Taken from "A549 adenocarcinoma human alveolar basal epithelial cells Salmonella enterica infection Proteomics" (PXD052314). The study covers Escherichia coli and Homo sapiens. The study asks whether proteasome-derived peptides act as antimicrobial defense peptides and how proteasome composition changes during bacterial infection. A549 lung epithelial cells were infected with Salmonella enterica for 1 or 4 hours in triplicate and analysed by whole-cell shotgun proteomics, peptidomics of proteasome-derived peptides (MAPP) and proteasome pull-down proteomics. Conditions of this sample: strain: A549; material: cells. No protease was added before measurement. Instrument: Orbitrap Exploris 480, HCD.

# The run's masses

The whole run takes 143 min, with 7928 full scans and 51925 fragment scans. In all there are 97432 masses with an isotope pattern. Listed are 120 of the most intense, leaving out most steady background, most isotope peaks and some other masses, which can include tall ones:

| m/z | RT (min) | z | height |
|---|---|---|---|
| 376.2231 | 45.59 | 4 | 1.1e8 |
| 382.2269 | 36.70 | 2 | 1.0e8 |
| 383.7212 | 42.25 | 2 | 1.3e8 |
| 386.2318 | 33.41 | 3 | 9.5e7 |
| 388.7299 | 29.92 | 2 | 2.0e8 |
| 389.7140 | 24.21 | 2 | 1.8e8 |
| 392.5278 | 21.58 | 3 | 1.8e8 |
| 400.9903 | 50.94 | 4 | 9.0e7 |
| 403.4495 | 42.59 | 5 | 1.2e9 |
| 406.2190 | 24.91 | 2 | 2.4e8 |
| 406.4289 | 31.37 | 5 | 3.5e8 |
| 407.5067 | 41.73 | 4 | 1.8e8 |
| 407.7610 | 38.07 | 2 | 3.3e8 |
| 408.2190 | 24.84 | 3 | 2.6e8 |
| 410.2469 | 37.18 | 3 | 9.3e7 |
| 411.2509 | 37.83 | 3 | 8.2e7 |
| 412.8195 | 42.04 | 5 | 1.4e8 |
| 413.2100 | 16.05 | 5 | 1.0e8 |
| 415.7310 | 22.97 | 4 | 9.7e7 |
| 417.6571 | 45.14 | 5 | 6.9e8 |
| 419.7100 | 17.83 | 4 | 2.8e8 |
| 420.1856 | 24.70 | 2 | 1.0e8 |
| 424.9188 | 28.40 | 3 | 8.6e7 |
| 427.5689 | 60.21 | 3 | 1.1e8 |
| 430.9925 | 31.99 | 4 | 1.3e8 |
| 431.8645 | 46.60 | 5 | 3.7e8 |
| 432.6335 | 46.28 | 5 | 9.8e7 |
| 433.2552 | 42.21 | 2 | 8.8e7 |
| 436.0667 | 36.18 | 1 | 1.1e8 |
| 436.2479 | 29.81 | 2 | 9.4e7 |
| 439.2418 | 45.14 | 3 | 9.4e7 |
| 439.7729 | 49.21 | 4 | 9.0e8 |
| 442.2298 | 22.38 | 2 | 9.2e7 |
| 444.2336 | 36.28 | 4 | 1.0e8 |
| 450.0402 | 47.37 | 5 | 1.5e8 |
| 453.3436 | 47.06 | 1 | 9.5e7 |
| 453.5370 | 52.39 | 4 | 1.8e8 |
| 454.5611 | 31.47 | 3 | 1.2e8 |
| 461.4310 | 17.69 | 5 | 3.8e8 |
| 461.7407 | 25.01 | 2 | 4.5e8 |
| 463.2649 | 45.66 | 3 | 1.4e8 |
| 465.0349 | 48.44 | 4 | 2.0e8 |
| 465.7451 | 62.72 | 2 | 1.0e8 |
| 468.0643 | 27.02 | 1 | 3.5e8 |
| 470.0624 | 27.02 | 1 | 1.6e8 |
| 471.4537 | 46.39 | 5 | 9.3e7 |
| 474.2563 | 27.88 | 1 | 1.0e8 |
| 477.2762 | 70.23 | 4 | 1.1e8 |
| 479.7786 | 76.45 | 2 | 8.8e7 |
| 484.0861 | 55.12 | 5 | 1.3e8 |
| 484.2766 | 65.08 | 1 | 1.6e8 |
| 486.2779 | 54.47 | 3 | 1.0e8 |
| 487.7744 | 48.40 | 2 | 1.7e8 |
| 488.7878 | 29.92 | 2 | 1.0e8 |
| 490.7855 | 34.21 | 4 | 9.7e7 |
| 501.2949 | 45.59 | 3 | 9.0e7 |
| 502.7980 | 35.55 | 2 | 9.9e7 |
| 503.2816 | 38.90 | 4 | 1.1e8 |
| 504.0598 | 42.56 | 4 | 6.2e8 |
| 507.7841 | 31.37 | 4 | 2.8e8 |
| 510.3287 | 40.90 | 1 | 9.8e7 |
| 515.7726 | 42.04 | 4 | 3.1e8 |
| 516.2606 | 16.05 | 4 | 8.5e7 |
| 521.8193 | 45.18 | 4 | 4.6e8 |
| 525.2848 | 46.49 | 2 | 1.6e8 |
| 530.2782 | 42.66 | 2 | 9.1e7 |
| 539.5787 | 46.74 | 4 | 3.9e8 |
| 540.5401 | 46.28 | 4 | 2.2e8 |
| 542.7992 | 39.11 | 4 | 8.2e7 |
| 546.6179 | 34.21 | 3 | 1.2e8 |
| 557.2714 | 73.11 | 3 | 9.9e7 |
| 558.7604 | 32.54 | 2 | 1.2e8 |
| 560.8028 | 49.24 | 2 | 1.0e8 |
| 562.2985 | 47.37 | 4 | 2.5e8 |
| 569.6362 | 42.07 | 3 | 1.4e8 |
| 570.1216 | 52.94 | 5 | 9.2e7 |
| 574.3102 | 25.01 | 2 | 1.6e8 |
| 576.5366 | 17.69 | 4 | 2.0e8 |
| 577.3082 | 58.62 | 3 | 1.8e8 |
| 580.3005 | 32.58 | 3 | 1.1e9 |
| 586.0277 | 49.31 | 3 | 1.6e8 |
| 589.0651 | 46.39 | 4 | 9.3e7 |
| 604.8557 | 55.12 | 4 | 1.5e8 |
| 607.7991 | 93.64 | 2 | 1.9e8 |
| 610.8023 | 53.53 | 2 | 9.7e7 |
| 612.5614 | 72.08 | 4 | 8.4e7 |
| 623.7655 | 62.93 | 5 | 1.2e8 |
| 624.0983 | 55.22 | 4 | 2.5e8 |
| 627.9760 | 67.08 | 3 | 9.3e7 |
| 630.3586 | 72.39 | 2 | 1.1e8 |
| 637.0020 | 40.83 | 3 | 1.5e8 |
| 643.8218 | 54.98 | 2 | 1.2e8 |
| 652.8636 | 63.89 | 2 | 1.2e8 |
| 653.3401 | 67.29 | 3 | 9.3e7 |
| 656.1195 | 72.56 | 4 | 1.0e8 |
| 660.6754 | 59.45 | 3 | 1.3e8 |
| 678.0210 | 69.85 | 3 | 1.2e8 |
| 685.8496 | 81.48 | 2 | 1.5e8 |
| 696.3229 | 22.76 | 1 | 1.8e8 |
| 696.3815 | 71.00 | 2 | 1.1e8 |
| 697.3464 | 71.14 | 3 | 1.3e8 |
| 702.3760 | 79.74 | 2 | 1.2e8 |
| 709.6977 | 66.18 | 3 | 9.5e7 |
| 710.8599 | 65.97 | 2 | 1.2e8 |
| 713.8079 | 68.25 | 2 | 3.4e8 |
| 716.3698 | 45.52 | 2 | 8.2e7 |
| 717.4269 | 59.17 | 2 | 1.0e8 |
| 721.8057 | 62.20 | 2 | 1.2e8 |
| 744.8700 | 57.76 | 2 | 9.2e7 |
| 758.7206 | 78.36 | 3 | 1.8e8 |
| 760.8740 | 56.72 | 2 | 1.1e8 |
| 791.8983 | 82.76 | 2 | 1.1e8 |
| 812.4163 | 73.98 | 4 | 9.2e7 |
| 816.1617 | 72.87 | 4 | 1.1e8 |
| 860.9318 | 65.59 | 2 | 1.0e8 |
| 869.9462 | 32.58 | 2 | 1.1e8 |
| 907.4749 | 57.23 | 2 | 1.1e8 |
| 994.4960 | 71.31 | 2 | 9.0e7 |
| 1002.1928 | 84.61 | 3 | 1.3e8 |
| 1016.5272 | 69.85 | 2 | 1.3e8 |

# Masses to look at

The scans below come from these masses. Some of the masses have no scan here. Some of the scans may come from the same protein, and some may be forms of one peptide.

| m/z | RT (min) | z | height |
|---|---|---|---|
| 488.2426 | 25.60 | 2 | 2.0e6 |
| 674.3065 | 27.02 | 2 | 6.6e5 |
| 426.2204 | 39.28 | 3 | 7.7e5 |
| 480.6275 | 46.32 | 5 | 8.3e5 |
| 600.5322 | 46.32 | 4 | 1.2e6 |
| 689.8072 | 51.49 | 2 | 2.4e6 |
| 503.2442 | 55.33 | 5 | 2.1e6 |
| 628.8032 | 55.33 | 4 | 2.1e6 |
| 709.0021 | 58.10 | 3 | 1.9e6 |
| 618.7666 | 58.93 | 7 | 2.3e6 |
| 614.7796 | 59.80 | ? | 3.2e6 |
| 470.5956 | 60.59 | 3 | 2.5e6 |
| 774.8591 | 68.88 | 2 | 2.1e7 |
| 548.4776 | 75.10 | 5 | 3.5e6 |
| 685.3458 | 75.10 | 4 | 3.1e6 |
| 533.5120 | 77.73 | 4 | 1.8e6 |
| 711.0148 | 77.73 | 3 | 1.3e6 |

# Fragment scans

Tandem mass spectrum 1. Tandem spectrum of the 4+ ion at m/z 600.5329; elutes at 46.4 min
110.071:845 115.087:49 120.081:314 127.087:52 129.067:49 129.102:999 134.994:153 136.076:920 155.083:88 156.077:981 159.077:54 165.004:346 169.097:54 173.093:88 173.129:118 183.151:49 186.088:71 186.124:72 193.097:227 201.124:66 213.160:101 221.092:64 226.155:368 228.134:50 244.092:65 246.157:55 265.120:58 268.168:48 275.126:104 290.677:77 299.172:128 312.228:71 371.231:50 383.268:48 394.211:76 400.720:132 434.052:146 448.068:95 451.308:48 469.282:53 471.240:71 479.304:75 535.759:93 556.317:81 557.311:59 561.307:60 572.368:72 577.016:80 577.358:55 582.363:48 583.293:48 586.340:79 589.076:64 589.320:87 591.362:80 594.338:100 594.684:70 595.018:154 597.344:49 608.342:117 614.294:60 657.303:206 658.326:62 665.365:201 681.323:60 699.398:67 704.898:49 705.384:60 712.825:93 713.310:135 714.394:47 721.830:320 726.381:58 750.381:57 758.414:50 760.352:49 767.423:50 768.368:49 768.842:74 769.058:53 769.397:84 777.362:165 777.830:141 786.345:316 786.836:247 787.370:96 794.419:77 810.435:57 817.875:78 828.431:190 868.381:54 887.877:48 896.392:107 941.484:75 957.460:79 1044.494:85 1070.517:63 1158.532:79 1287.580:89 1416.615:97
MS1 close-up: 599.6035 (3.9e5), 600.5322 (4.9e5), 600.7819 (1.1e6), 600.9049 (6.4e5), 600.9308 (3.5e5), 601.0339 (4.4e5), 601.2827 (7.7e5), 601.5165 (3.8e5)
Sequence: PKGPVEGYEENEEFLRTMHH
Confidence: very high, 99%
Source protein: Multifunctional methyltransferase subunit TRM112-like protein (TRMT112, Q9UI30)
Peak assignments: y(1) 156.077; y(5) 681.323; y(6) 794.419; y(7) 941.484; y(7)^2 471.240; y(8) 1070.517; y(8)^2 535.759; y(10)^2 657.303; y(11)^2 721.830; y(12)^2 786.345; y(14)^2 896.392; b(2) 226.155; b(5) 479.304; b(6) 608.342; b(7) 665.365; b(8) 828.431; b(9) 957.460; y(2)-18 275.126; y(11)-18^2 712.825; y(11)-17^2 713.310; y(12)-17^2 777.830; y(14)-17^2 887.877; internal-GP-28 127.087; internal-GP 155.083; internal-KG 186.124; internal-GY-28 193.097; internal-GY 221.092; internal-EN 244.092; imm H 110.071; imm F 120.081; imm Y 136.076

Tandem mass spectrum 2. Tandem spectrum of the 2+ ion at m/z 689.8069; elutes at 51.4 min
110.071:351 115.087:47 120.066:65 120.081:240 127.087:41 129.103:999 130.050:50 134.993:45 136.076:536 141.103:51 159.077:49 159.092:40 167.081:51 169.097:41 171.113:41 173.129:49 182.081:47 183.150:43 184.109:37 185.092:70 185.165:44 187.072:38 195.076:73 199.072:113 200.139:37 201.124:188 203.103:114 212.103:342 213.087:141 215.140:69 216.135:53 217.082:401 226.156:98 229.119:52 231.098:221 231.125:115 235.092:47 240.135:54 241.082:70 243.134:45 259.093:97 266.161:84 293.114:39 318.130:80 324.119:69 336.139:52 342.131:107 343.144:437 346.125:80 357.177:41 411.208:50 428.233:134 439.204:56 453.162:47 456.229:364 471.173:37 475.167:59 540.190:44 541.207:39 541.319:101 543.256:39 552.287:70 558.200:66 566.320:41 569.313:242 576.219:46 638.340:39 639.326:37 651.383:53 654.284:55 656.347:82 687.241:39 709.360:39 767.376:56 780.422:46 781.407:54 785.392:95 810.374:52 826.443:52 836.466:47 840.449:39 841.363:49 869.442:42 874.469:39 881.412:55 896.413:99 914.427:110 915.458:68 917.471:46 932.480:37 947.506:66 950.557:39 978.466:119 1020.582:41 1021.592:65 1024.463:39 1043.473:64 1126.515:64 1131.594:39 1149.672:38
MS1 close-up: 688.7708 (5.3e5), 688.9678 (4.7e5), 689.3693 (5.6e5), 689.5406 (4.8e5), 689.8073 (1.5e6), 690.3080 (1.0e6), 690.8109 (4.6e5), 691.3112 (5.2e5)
Sequence: PNMLLSEEETES
Confidence: very high, 99%
Source protein: Multifunctional methyltransferase subunit TRM112-like protein (TRMT112, Q9UI30)
Peak assignments: y(2) 235.092; y(3) 336.139; b(2) 212.103; b(3) 343.144; b(4) 456.229; b(5) 569.313; b(6) 656.347; b(7) 785.392; b(8) 914.427; b(9) 1043.473; y(2)-18 217.082; y(3)-18 318.130; y(5)-18 576.219; b(2)-17 195.076; b(4)-17 439.204; b(5)-17 552.287; b(6)-18 638.340; b(6)-17 639.326; b(7)-18 767.376; b(8)-18 896.413; b(10)-18 1126.515; a(2) 184.109; a(4) 428.233; a(5) 541.319; internal-SEE 346.125; internal-SEEE 475.167

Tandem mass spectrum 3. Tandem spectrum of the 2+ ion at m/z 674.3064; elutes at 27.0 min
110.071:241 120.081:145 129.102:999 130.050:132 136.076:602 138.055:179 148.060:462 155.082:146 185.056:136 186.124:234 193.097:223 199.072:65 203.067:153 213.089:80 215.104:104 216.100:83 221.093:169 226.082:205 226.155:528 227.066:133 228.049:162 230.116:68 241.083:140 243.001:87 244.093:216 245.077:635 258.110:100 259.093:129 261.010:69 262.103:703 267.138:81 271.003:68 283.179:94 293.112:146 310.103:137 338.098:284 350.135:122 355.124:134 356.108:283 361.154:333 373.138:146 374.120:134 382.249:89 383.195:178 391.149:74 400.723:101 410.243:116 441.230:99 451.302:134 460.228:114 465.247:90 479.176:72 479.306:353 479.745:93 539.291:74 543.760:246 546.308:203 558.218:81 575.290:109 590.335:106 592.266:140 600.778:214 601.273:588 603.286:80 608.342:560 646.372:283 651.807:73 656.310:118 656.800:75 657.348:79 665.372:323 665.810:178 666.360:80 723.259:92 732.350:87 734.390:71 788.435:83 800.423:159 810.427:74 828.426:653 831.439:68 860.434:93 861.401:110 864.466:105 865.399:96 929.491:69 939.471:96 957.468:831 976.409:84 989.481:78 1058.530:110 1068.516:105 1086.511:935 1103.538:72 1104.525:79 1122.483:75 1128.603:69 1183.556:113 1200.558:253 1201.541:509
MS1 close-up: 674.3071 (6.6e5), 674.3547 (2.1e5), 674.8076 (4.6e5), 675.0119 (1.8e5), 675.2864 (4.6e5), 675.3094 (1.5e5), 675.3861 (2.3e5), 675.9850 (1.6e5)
Compared with scan 1, this peptide measures about 1051.50 Da lighter. The peaks in common include scan 1's b(2), b(6), b(8) and b(9).
Sequence: PKGPVEGYEENE
Confidence: very high, 99%
Source protein: Multifunctional methyltransferase subunit TRM112-like protein (TRMT112, Q9UI30)
Peak assignments: y(1) 148.060; y(2) 262.103; y(3) 391.149; b(2) 226.155; b(3) 283.179; b(6) 608.342; b(8) 828.426; b(9) 957.468; b(10) 1086.511; b(10)^2 543.760; b(11) 1200.558; b(11)^2 600.778; y(1)-18 130.050; y(2)-18 244.093; y(2)-17 245.077; y(3)-18 373.138; y(3)-17 374.120; b(6)-18 590.335; b(11)-17^2 592.266; internal-GP 155.082; internal-KG 186.124; internal-GY-28 193.097; internal-GY 221.093; internal-EE-18 241.083; internal-EE 259.093; internal-YE 293.112; internal-EGY 350.135; internal-KGPV 382.249; internal-GPVE 383.195; internal-EGYE 479.176; imm Y 136.076

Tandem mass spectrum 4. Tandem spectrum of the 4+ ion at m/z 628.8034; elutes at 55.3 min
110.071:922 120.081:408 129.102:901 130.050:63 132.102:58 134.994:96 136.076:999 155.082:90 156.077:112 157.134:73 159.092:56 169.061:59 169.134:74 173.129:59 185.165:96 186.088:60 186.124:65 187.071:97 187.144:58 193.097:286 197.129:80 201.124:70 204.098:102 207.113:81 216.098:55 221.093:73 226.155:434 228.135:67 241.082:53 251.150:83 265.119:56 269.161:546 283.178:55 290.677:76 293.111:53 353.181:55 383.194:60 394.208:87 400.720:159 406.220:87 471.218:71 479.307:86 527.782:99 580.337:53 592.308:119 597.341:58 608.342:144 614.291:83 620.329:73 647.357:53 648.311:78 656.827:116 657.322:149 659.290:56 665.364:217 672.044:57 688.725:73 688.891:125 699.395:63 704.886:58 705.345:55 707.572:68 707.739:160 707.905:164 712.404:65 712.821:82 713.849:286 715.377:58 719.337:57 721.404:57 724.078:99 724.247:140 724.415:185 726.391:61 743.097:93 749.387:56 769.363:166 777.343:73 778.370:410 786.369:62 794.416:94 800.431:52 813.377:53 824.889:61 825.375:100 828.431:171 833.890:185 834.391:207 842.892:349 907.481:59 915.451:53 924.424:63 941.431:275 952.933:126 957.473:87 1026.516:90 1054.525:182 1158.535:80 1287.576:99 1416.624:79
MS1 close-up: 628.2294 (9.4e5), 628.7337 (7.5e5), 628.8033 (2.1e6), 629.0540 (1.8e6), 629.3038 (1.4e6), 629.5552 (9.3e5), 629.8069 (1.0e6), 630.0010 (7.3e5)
Relative to scan 1, this peptide measures about 113.08 Da heavier. The peaks in common include scan 1's b(2), b(6), b(7), b(8) and b(9). Moved by the same mass, divided by the ion's charge: that scan's y(1) to 269.161 (y(2) here), y(5) to 794.416 (y(6) here), y(7)^2 to 527.782 (y(8)^2 here), y(8)^2 to 592.308 (y(9)^2 here), y(10)^2 to 713.849 (y(11)^2 here).
Sequence: PKGPVEGYEENEEFLRTMHHL
Confidence: very high, 99%
Source protein: Multifunctional methyltransferase subunit TRM112-like protein (TRMT112, Q9UI30)
Peak assignments: y(1) 132.102; y(2) 269.161; y(3) 406.220; y(3)^3 136.076; y(6) 794.416; y(8)^2 527.782; y(9)^2 592.308; y(10)^2 656.827; y(11)^2 713.849; y(12)^2 778.370; y(13)^2 842.892; y(14)^2 924.424; y(15)^2 952.933; b(2) 226.155; b(3) 283.178; b(6) 608.342; b(7) 665.364; b(8) 828.431; b(9) 957.473; y(2)-18 251.150; y(10)-17^2 648.311; y(12)-18^2 769.363; y(13)-18^2 833.890; b(7)-18 647.357; a(8) 800.431; internal-GP 155.082; internal-EG-18 169.061; internal-PV-28 169.134; internal-KG 186.124; internal-EG 187.071; internal-GY-28 193.097; internal-PV 197.129; internal-GY 221.093; internal-YE-28 265.119; internal-YE 293.111; internal-GPVE 383.194; imm H 110.071; imm F 120.081; y(13)-18^2 13C 834.391

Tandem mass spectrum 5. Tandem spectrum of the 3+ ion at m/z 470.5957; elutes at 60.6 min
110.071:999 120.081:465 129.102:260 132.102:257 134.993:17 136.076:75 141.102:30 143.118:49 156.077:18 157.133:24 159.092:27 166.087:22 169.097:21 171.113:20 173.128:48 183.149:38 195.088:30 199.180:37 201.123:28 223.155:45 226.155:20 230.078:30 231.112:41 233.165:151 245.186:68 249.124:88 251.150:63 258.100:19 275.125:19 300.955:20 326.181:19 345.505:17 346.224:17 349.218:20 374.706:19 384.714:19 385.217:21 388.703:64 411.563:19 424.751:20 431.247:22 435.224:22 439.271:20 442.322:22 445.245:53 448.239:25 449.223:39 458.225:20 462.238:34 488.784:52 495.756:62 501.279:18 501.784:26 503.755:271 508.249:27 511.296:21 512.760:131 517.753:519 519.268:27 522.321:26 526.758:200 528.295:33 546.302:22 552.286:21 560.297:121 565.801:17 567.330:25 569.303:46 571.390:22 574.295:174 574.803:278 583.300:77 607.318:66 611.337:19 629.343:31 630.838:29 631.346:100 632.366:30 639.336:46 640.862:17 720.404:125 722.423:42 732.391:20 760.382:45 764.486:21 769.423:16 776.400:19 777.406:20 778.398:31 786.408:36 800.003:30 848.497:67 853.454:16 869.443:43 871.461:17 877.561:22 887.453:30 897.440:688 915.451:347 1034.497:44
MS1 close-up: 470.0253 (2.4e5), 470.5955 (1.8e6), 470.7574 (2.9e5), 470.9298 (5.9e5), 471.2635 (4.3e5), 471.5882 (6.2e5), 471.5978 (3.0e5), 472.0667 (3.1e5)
Sequence: EFLRTMHHLLL
Confidence: very high, 99%
Source protein: Multifunctional methyltransferase subunit TRM112-like protein (TRMT112, Q9UI30)
Peak assignments: y(1) 132.102; y(2) 245.186; y(9)^2 567.330; y(10)^2 640.862; b(4) 546.302; b(6) 778.398; b(7) 915.451; b(7)^2 458.225; b(8)^2 526.758; b(9)^2 583.300; y(8)-18^2 501.784; b(4)-18 528.295; b(5)-18 629.343; b(6)-18 760.382; b(7)-18 897.440; b(7)-18^2 449.223; b(8)-18 1034.497; b(8)-18^2 517.753; b(9)-18^2 574.295; b(10)-18^2 630.838; a(2) 249.124; a(7) 887.453; internal-HL-28 223.155; internal-HL 251.150; internal-HH 275.125; imm H 110.071; imm F 120.081

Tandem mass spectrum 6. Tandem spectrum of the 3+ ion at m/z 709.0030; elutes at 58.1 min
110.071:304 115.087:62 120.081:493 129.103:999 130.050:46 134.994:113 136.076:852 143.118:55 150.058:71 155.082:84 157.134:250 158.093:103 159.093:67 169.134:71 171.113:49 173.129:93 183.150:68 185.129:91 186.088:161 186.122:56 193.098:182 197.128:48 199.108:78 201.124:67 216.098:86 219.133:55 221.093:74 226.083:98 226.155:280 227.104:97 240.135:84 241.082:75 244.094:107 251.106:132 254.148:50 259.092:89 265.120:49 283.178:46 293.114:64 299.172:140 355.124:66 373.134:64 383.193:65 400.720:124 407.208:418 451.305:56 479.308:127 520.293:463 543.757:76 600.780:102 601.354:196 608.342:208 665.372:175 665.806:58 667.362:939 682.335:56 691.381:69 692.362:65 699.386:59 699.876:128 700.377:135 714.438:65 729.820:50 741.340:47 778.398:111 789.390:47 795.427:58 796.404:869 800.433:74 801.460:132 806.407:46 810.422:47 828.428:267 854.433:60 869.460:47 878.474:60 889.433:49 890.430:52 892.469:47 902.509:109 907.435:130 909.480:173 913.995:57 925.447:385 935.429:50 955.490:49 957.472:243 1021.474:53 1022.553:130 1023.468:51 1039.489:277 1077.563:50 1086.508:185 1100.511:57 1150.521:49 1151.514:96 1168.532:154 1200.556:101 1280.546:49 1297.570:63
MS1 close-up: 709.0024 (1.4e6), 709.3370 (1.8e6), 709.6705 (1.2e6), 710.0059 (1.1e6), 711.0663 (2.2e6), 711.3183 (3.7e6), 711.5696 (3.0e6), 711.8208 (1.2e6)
Against scan 1, the neutral mass is about 274.12 Da lighter. Recurring here: that scan's b(2), b(6), b(8) and b(9). Shifted by that mass: that scan's y(5) to 407.208 (y(3) here), y(6) to 520.293 (y(4) here), y(7) to 667.362 (y(5) here), y(8) to 796.404 (y(6) here).
Sequence: PKGPVEGYEENEEFLRTM
Confidence: very high, 99%
Source protein: Multifunctional methyltransferase subunit TRM112-like protein (TRMT112, Q9UI30)
Peak assignments: y(1) 150.058; y(2) 251.106; y(3) 407.208; y(4) 520.293; y(5) 667.362; y(6) 796.404; y(7) 925.447; y(8) 1039.489; y(9) 1168.532; y(10) 1297.570; b(2) 226.155; b(3) 283.178; b(6) 608.342; b(8) 828.428; b(9) 957.472; b(10) 1086.508; b(10)^2 543.757; b(11) 1200.556; b(11)^2 600.780; b(13)^2 729.820; y(6)-18 778.398; y(7)-18 907.435; y(8)-18 1021.474; y(9)-18 1150.521; y(9)-17 1151.514; y(10)-17 1280.546; b(8)-18 810.422; a(8) 800.433; internal-GP 155.082; internal-PV-28 169.134; internal-KG 186.122; internal-GY-28 193.098; internal-PV 197.128; internal-EN-28 216.098; internal-GY 221.093; internal-EN-18 226.083; internal-EE-18 241.082; internal-EN 244.094; internal-GPV 254.148; internal-EE 259.092; internal-YE-28 265.120; internal-YE 293.114; internal-EEN-18 355.124; internal-EEN 373.134; internal-GPVE 383.193; imm F 120.081; imm Y 136.076

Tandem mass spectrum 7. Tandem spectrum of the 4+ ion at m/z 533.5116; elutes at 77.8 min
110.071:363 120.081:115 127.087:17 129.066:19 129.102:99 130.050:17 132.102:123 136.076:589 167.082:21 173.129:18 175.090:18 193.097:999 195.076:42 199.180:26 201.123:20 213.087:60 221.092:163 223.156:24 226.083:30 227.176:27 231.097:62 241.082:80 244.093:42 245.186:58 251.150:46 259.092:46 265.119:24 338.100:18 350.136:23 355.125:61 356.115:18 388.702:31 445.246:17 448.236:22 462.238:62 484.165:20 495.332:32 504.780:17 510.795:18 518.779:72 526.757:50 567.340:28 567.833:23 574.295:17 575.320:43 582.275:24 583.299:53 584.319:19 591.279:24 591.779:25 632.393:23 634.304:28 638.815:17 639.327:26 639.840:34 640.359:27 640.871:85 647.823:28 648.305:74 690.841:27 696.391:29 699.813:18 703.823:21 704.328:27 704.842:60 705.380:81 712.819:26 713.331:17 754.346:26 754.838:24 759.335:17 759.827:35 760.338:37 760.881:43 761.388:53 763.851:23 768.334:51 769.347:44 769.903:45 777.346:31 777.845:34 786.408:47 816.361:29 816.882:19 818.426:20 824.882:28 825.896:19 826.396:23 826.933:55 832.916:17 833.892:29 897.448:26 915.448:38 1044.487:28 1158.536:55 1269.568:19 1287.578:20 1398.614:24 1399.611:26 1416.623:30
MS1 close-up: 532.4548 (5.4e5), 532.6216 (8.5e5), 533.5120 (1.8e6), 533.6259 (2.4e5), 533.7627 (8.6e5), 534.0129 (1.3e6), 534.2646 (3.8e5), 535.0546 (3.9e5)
Compared with scan 5, this peptide measures about 721.25 Da heavier. Shared peaks include that scan's y(1), y(2), y(9)^2 and y(10)^2.
Sequence: GYEENEEFLRTMHHLLL
Confidence: very high, 99%
Source protein: Multifunctional methyltransferase subunit TRM112-like protein (TRMT112, Q9UI30)
Peak assignments: y(1) 132.102; y(2) 245.186; y(4) 495.332; y(5) 632.393; y(8)^2 510.795; y(9)^2 567.340; y(10)^2 640.871; y(11)^2 705.380; y(12)^2 769.903; y(13)^2 826.933; b(2) 221.092; b(3) 350.136; y(2)-18 227.176; y(11)-18^2 696.391; y(12)-17^2 761.388; y(13)-17^2 818.426; a(2) 193.097; internal-HL-28 223.156; internal-EN-18 226.083; internal-EE-28 231.097; internal-EE-18 241.082; internal-EN 244.093; internal-HL 251.150; internal-EE 259.092; imm H 110.071; imm F 120.081; imm Y 136.076

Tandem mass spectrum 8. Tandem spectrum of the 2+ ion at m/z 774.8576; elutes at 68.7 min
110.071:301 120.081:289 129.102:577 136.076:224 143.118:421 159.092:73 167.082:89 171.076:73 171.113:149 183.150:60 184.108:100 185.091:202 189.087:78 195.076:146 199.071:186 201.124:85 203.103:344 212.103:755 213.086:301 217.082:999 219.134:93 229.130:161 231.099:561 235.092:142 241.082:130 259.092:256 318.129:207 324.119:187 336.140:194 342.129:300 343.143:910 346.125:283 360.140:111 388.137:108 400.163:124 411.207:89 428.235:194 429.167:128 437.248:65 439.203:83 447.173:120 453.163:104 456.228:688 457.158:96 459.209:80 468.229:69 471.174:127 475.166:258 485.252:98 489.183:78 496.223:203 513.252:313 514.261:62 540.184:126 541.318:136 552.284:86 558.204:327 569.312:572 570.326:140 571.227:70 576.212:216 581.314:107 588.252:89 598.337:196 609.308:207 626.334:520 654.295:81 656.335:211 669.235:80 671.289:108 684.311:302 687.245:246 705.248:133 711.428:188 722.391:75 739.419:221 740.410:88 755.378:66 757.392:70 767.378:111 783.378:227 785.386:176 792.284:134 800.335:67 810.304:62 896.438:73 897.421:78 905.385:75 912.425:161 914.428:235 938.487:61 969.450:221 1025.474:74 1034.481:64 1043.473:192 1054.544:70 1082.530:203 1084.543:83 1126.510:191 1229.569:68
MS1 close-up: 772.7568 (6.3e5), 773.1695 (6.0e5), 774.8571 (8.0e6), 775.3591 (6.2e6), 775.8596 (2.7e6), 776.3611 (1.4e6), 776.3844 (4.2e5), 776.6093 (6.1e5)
Relative to scan 2, this peptide measures about 170.10 Da heavier. Shared peaks include that scan's y(2) and y(3). Moved by the same mass: that scan's b(3) to 513.252 (b(5) here), b(4) to 626.334 (b(6) here), b(5) to 739.419 (b(7) here), b(8) to 1084.543 (b(10) here).
Sequence: GIPNMLLSEEETES
Confidence: very high, 99%
Source protein: Multifunctional methyltransferase subunit TRM112-like protein (TRMT112, Q9UI30)
Peak assignments: y(2) 235.092; y(3) 336.140; y(7) 810.304; b(2) 171.113; b(5) 513.252; b(6) 626.334; b(7) 739.419; b(10) 1084.543; y(2)-18 217.082; y(3)-18 318.129; y(4)-18 447.173; y(5)-18 576.212; y(6)-18 705.248; y(7)-18 792.284; y(8)-18 905.385; b(5)-17 496.223; b(6)-17 609.308; b(7)-17 722.391; a(2) 143.118; a(5) 485.252; a(6) 598.337; a(7) 711.428; internal-EET-18 342.129; internal-PNM 343.143; internal-SEE 346.125; internal-EET 360.140; internal-EEE 388.137; internal-IPNM 456.228; internal-LSEE 459.209; internal-SEEE 475.166; internal-EEET 489.183; internal-PNMLL 569.312
Another precursor seems to contribute: HDNFGIVEGLM[Oxidation]TTV, 2+, precursor 774.87. Ions: y(2) 219.134; b(5) 571.227; b(6) 684.311; b(7) 783.378; b(8) 912.425; b(9) 969.450; b(10) 1082.530; b(11) 1229.569

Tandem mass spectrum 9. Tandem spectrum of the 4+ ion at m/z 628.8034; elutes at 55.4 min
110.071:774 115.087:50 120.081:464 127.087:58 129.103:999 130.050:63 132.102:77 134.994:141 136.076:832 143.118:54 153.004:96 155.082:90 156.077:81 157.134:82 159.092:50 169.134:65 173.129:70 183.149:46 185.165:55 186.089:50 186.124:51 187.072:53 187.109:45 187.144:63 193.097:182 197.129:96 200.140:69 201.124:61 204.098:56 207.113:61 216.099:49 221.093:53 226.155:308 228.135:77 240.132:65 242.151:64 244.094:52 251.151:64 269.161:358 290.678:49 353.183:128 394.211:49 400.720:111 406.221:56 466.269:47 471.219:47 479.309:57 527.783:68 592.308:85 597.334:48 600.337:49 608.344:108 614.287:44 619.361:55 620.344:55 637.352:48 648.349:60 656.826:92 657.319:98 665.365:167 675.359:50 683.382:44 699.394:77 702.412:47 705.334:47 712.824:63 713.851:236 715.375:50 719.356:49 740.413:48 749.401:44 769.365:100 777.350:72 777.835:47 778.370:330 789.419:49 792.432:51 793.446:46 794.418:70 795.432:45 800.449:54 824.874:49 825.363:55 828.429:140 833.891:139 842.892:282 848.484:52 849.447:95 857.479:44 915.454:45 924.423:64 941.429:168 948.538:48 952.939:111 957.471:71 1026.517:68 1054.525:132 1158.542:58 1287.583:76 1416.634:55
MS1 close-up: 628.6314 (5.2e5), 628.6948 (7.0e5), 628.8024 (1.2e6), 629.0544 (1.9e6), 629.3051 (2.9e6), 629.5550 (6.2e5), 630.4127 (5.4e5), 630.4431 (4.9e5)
Same precursor as scan 4 and at about the same time. Shared peaks include that scan's y(8)^2, y(9)^2, y(10)^2, y(11)^2, y(12)^2, y(13)^2, y(14)^2 and y(15)^2.
Sequence: PKGPVEGYEENEEFLRTMHHL
Confidence: very high, 99%
Source protein: Multifunctional methyltransferase subunit TRM112-like protein (TRMT112, Q9UI30)
Peak assignments: y(1) 132.102; y(2) 269.161; y(3) 406.221; y(3)^3 136.076; y(6) 794.418; y(8)^2 527.783; y(9)^2 592.308; y(10)^2 656.826; y(11)^2 713.851; y(12)^2 778.370; y(13)^2 842.892; y(14)^2 924.423; y(15)^2 952.939; b(2) 226.155; b(6) 608.344; b(7) 665.365; b(8) 828.429; b(9) 957.471; y(2)-18 251.151; y(11)-17^2 705.334; y(12)-18^2 769.365; y(13)-18^2 833.891; internal-GP-28 127.087; internal-GP 155.082; internal-PV-28 169.134; internal-KG 186.124; internal-EG 187.072; internal-GY-28 193.097; internal-PV 197.129; internal-EN-28 216.099; internal-GY 221.093; internal-EN 244.094; imm H 110.071; imm F 120.081

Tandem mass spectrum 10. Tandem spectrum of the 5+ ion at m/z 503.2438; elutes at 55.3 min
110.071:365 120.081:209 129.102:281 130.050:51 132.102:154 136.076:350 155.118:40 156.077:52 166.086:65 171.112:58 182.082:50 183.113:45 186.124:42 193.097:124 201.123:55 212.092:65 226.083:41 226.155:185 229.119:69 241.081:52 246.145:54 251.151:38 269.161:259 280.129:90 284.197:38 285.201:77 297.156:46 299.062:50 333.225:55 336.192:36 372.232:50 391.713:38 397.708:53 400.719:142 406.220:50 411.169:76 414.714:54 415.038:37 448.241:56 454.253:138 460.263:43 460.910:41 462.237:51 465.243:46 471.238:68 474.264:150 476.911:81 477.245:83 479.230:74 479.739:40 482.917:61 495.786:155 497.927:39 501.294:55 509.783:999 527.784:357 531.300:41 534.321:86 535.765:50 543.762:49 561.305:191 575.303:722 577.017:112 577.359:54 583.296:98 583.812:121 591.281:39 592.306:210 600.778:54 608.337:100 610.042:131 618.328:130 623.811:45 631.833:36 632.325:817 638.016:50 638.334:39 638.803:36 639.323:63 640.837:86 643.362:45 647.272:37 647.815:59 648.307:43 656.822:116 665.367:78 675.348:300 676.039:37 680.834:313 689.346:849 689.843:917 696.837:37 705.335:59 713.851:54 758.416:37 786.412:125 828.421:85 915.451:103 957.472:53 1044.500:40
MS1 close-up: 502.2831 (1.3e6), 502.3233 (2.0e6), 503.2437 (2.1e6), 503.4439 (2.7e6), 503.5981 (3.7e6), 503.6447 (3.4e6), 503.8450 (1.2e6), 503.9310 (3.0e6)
The same neutral mass as scan 4, at another charge and at about the same time. The peaks in common include that scan's y(1), y(2), y(3), y(3)^3, y(8)^2, y(9)^2, y(10)^2 and y(11)^2.
Sequence: PKGPVEGYEENEEFLRTMHHL
Confidence: very high, 99%
Source protein: Multifunctional methyltransferase subunit TRM112-like protein (TRMT112, Q9UI30)
Peak assignments: y(1) 132.102; y(2) 269.161; y(3) 406.220; y(3)^3 136.076; y(6)^2 397.708; y(7)^2 454.253; y(8)^2 527.784; y(9)^2 592.306; y(10)^2 656.822; y(11)^2 713.851; b(2) 226.155; b(6) 608.337; b(7) 665.367; b(8) 828.421; b(8)^2 414.714; b(9) 957.472; b(9)^2 479.230; b(10)^2 543.762; b(11)^2 600.778; y(2)-18 251.151; y(9)-18^2 583.296; y(10)-18^2 647.815; y(10)-17^2 648.307; y(11)-17^2 705.335; imm H 110.071; imm F 120.081

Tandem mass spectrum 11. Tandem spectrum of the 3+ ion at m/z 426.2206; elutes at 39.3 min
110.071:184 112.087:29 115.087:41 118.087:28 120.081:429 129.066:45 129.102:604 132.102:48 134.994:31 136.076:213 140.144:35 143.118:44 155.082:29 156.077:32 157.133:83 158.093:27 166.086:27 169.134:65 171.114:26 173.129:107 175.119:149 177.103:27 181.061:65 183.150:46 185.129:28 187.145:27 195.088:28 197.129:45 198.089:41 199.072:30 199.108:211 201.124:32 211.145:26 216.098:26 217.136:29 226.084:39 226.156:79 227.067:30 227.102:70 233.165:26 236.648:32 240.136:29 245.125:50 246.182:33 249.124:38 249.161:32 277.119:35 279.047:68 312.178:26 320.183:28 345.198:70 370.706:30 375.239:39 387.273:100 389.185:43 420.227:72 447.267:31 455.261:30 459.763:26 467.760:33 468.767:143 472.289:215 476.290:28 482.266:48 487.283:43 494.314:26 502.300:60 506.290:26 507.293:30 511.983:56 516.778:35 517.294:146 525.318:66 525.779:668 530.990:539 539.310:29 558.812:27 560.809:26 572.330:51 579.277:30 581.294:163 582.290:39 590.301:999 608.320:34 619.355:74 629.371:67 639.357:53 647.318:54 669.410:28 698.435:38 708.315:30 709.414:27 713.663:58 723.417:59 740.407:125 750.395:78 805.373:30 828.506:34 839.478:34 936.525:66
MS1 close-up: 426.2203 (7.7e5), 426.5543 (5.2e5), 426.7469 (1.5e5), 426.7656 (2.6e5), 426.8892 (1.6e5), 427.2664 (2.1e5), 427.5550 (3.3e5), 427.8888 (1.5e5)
Sequence: PESGRMFPISR
Confidence: very high, 99%
Source protein: Multifunctional methyltransferase subunit TRM112-like protein (TRMT112, Q9UI30)
Peak assignments: y(1) 175.119; y(3) 375.239; y(4) 472.289; y(4)^2 236.648; y(5) 619.355; y(6) 750.395; y(8)^2 482.266; y(9)^2 525.779; y(10)^2 590.301; b(2) 227.102; b(7) 805.373; y(1)-17 158.093; y(2)-17 245.125; y(4)-17 455.261; y(9)-18^2 516.778; y(10)-18^2 581.294; a(2) 199.108; imm R-17 112.087; imm F 120.081

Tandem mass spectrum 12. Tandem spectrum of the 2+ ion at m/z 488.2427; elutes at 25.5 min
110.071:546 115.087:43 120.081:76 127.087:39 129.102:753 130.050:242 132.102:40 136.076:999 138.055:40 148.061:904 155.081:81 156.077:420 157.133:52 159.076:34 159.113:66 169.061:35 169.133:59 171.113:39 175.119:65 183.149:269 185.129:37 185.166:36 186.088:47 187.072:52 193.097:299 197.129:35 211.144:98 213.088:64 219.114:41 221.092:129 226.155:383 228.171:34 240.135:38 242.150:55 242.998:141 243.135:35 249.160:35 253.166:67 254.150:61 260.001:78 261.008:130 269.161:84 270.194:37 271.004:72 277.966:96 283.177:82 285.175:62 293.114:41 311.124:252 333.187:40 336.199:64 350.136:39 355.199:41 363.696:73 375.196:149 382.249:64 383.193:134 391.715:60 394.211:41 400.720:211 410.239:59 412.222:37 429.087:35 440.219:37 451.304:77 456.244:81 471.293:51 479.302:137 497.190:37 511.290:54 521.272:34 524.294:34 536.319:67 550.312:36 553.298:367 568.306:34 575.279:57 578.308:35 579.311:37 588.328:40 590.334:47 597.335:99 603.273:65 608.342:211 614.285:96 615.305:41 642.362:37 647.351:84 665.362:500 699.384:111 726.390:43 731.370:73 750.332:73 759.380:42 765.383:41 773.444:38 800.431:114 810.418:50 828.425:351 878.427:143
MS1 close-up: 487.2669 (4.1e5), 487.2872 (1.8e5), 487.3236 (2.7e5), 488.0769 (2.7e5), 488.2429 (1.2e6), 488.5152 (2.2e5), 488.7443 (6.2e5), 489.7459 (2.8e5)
Against scan 3, this peptide measures about 372.13 Da lighter. The peaks in common include scan 3's b(2), b(3), b(6), b(8) and y(1).
Sequence: PKGPVEGYE
Confidence: very high, 99%
Source protein: Multifunctional methyltransferase subunit TRM112-like protein (TRMT112, Q9UI30)
Peak assignments: y(1) 148.061; y(2) 311.124; y(4) 497.190; y(7) 750.332; y(8) 878.427; b(2) 226.155; b(3) 283.177; b(5) 479.302; b(6) 608.342; b(7) 665.362; b(7)^2 333.187; b(8) 828.425; y(1)-18 130.050; y(2)-18 293.114; y(3)-18 350.136; b(6)-18 590.334; b(7)-18 647.351; b(8)-18 810.418; a(5) 451.304; a(8) 800.431; internal-GPV 254.150; internal-KGPV 382.249; internal-GPVE 383.193; imm Y 136.076

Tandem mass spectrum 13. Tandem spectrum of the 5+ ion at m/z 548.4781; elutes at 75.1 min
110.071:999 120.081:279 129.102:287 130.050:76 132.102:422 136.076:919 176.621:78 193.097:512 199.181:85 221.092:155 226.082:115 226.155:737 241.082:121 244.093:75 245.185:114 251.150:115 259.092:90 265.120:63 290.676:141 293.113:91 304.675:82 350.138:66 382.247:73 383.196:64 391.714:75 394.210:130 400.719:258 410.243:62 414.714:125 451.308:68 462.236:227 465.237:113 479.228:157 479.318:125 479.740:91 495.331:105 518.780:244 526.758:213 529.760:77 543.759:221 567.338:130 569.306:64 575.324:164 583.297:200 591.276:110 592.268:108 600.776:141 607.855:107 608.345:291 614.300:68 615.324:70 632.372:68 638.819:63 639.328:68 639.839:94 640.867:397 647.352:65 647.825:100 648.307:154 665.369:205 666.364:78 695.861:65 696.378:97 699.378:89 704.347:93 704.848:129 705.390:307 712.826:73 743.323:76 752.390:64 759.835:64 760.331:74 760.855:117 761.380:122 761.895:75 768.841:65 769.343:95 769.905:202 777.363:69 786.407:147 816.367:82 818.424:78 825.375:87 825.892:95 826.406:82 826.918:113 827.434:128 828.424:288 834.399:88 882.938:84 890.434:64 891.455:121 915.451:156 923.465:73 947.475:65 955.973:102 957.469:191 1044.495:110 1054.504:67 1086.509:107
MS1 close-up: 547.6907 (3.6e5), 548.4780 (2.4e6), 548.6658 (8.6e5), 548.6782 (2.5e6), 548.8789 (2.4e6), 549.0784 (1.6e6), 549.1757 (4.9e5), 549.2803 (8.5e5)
Against scan 4, the neutral mass is about 226.17 Da heavier. The peaks in common include scan 4's b(2), b(6), b(7), b(8), b(9) and y(1). Shifted by that mass, divided by the ion's charge: that scan's y(2) to 495.331 (y(4) here), y(8)^2 to 640.867 (y(10)^2 here), y(9)^2 to 705.390 (y(11)^2 here), y(10)^2 to 769.905 (y(12)^2 here), y(11)^2 to 826.918 (y(13)^2 here).
Sequence: PKGPVEGYEENEEFLRTMHHLLL
Confidence: very high, 99%
Source protein: Multifunctional methyltransferase subunit TRM112-like protein (TRMT112, Q9UI30)
Peak assignments: y(1) 132.102; y(2) 245.185; y(4) 495.331; y(9)^2 567.338; y(10)^2 640.867; y(11)^2 705.390; y(12)^2 769.905; y(13)^2 826.918; y(14)^2 891.455; y(15)^2 955.973; b(2) 226.155; b(6) 608.345; b(6)^2 304.675; b(7) 665.369; b(8) 828.424; b(8)^2 414.714; b(9) 957.469; b(10) 1086.509; b(10)^2 543.759; b(11)^2 600.776; y(11)-18^2 696.378; y(13)-17^2 818.424; y(14)-17^2 882.938; y(15)-17^2 947.475; b(7)-18 647.352; b(11)-17^2 592.268; internal-GY-28 193.097; internal-GY 221.092; internal-EN-18 226.082; internal-EE-18 241.082; internal-EN 244.093; internal-HL 251.150; internal-EE 259.092; internal-YE-28 265.120; internal-YE 293.113; internal-EGY 350.138; internal-KGPV 382.247; imm H 110.071; imm F 120.081; imm Y 136.076

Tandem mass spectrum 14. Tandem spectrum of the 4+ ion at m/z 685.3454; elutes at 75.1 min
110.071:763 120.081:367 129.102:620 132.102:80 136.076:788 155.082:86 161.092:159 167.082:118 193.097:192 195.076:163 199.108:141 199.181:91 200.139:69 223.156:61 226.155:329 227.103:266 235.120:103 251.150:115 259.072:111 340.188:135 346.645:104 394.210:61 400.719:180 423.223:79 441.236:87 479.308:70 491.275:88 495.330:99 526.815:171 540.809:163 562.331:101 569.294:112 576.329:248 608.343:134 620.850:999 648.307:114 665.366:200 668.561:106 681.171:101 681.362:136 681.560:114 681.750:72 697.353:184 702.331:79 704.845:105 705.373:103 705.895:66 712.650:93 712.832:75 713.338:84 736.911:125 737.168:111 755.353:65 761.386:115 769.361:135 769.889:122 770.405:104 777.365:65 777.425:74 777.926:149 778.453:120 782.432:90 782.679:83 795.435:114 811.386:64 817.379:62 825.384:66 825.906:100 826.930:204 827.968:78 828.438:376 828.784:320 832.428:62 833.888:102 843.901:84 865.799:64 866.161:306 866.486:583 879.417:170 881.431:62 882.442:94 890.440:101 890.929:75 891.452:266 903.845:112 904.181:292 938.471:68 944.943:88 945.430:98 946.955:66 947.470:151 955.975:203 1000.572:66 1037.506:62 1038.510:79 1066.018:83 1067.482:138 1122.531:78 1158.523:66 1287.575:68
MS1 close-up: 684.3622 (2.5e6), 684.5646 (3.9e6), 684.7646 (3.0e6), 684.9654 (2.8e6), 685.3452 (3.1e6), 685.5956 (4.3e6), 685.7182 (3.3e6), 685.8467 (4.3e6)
The same neutral mass as scan 13, in a different charge state and at about the same time. Recurring here: scan 13's b(6), b(7), b(8), y(1), y(4), y(13)^2, y(14)^2 and y(15)^2.
Sequence: PKGPVEGYEENEEFLRTMHHLLL
Confidence: high, 90%
Source protein: Multifunctional methyltransferase subunit TRM112-like protein (TRMT112, Q9UI30)
Peak assignments: y(1) 132.102; y(4) 495.330; y(13)^2 826.930; y(14)^2 891.452; y(15)^2 955.975; y(16)^2 1037.506; y(17)^2 1066.018; b(2) 226.155; b(6) 608.343; b(7) 665.366; b(8) 828.438; b(19)^2 1122.531; y(12)-17^2 761.386; y(14)-18^2 882.442; y(15)-17^2 947.470; imm H 110.071; imm F 120.081; imm Y 136.076

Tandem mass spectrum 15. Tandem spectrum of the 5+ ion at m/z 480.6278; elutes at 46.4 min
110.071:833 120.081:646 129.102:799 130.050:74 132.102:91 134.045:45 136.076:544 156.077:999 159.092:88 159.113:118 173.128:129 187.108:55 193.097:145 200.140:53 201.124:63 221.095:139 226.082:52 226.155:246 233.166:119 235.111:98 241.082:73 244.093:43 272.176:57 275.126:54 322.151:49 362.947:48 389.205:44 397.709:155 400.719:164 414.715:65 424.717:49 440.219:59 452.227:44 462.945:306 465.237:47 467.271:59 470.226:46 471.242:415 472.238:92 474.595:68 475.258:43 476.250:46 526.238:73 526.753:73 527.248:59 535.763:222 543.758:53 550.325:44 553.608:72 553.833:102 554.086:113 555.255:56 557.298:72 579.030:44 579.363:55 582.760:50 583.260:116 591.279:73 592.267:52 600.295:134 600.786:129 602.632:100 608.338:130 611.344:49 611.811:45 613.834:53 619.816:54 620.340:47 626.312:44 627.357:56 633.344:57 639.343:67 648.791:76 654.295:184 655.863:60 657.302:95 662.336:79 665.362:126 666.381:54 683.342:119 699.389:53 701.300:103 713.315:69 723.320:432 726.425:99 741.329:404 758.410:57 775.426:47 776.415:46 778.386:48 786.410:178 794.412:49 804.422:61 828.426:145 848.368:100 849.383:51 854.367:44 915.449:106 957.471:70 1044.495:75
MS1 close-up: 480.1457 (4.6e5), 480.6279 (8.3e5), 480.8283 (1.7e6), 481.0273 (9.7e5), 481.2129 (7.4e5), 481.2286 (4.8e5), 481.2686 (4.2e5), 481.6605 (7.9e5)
The same neutral mass as scan 1, at another charge and at about the same time. The peaks in common include scan 1's b(7), b(8), b(9), y(1), y(6), y(7)^2, y(8)^2 and y(10)^2.
Sequence: PKGPVEGYEENEEFLRTMHH
Confidence: very high, 99%
Source protein: Multifunctional methyltransferase subunit TRM112-like protein (TRMT112, Q9UI30)
Peak assignments: y(1) 156.077; y(6) 794.412; y(6)^2 397.709; y(7)^2 471.242; y(8)^2 535.763; y(10)^2 657.302; b(2) 226.155; b(6) 608.338; b(7) 665.362; b(8) 828.426; b(8)^2 414.715; b(9) 957.471; b(10)^2 543.758; b(11)^2 600.786; y(2)-18 275.126; y(8)-18^2 526.753; y(8)-17^2 527.248; y(9)-18^2 591.279; y(10)-17^2 648.791; y(11)-17^2 713.315; b(9)-18^2 470.226; b(11)-17^2 592.267; internal-GY-28 193.097; internal-GY 221.095; internal-EN-18 226.082; internal-EN 244.093; imm H 110.071; imm F 120.081; imm Y 136.076

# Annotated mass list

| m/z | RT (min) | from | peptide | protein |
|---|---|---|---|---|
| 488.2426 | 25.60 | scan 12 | PKGPVEGYE | TRMT112 |
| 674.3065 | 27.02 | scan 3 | PKGPVEGYEENE | TRMT112 |
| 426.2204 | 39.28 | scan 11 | PESGRMFPISR | TRMT112 |
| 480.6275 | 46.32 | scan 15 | PKGPVEGYEENEEFLRTMHH | TRMT112 |
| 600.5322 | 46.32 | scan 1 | PKGPVEGYEENEEFLRTMHH | TRMT112 |
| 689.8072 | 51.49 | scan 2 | PNMLLSEEETES | TRMT112 |
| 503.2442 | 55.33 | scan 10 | PKGPVEGYEENEEFLRTMHHL | TRMT112 |
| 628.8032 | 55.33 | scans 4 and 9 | PKGPVEGYEENEEFLRTMHHL | TRMT112 |
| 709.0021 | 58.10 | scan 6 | PKGPVEGYEENEEFLRTM | TRMT112 |
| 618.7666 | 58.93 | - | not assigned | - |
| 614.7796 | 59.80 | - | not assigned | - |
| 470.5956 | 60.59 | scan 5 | EFLRTMHHLLL | TRMT112 |
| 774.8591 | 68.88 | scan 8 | GIPNMLLSEEETES | TRMT112 |
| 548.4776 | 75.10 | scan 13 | PKGPVEGYEENEEFLRTMHHLLL | TRMT112 |
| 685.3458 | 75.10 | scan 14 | PKGPVEGYEENEEFLRTMHHLLL | TRMT112 |
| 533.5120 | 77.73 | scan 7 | GYEENEEFLRTMHHLLL | TRMT112 |
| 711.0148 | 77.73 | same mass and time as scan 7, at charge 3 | GYEENEEFLRTMHHLLL | TRMT112 |

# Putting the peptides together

- Scans 1, 2, 3, 4, 5, 6, 7, 8, 9, 10, 11, 12, 13, 14 and 15: 11 peptides of Multifunctional methyltransferase subunit TRM112-like protein (TRMT112, Q9UI30). These scans cover residues 67-89 and 101-125 of its 125 residues.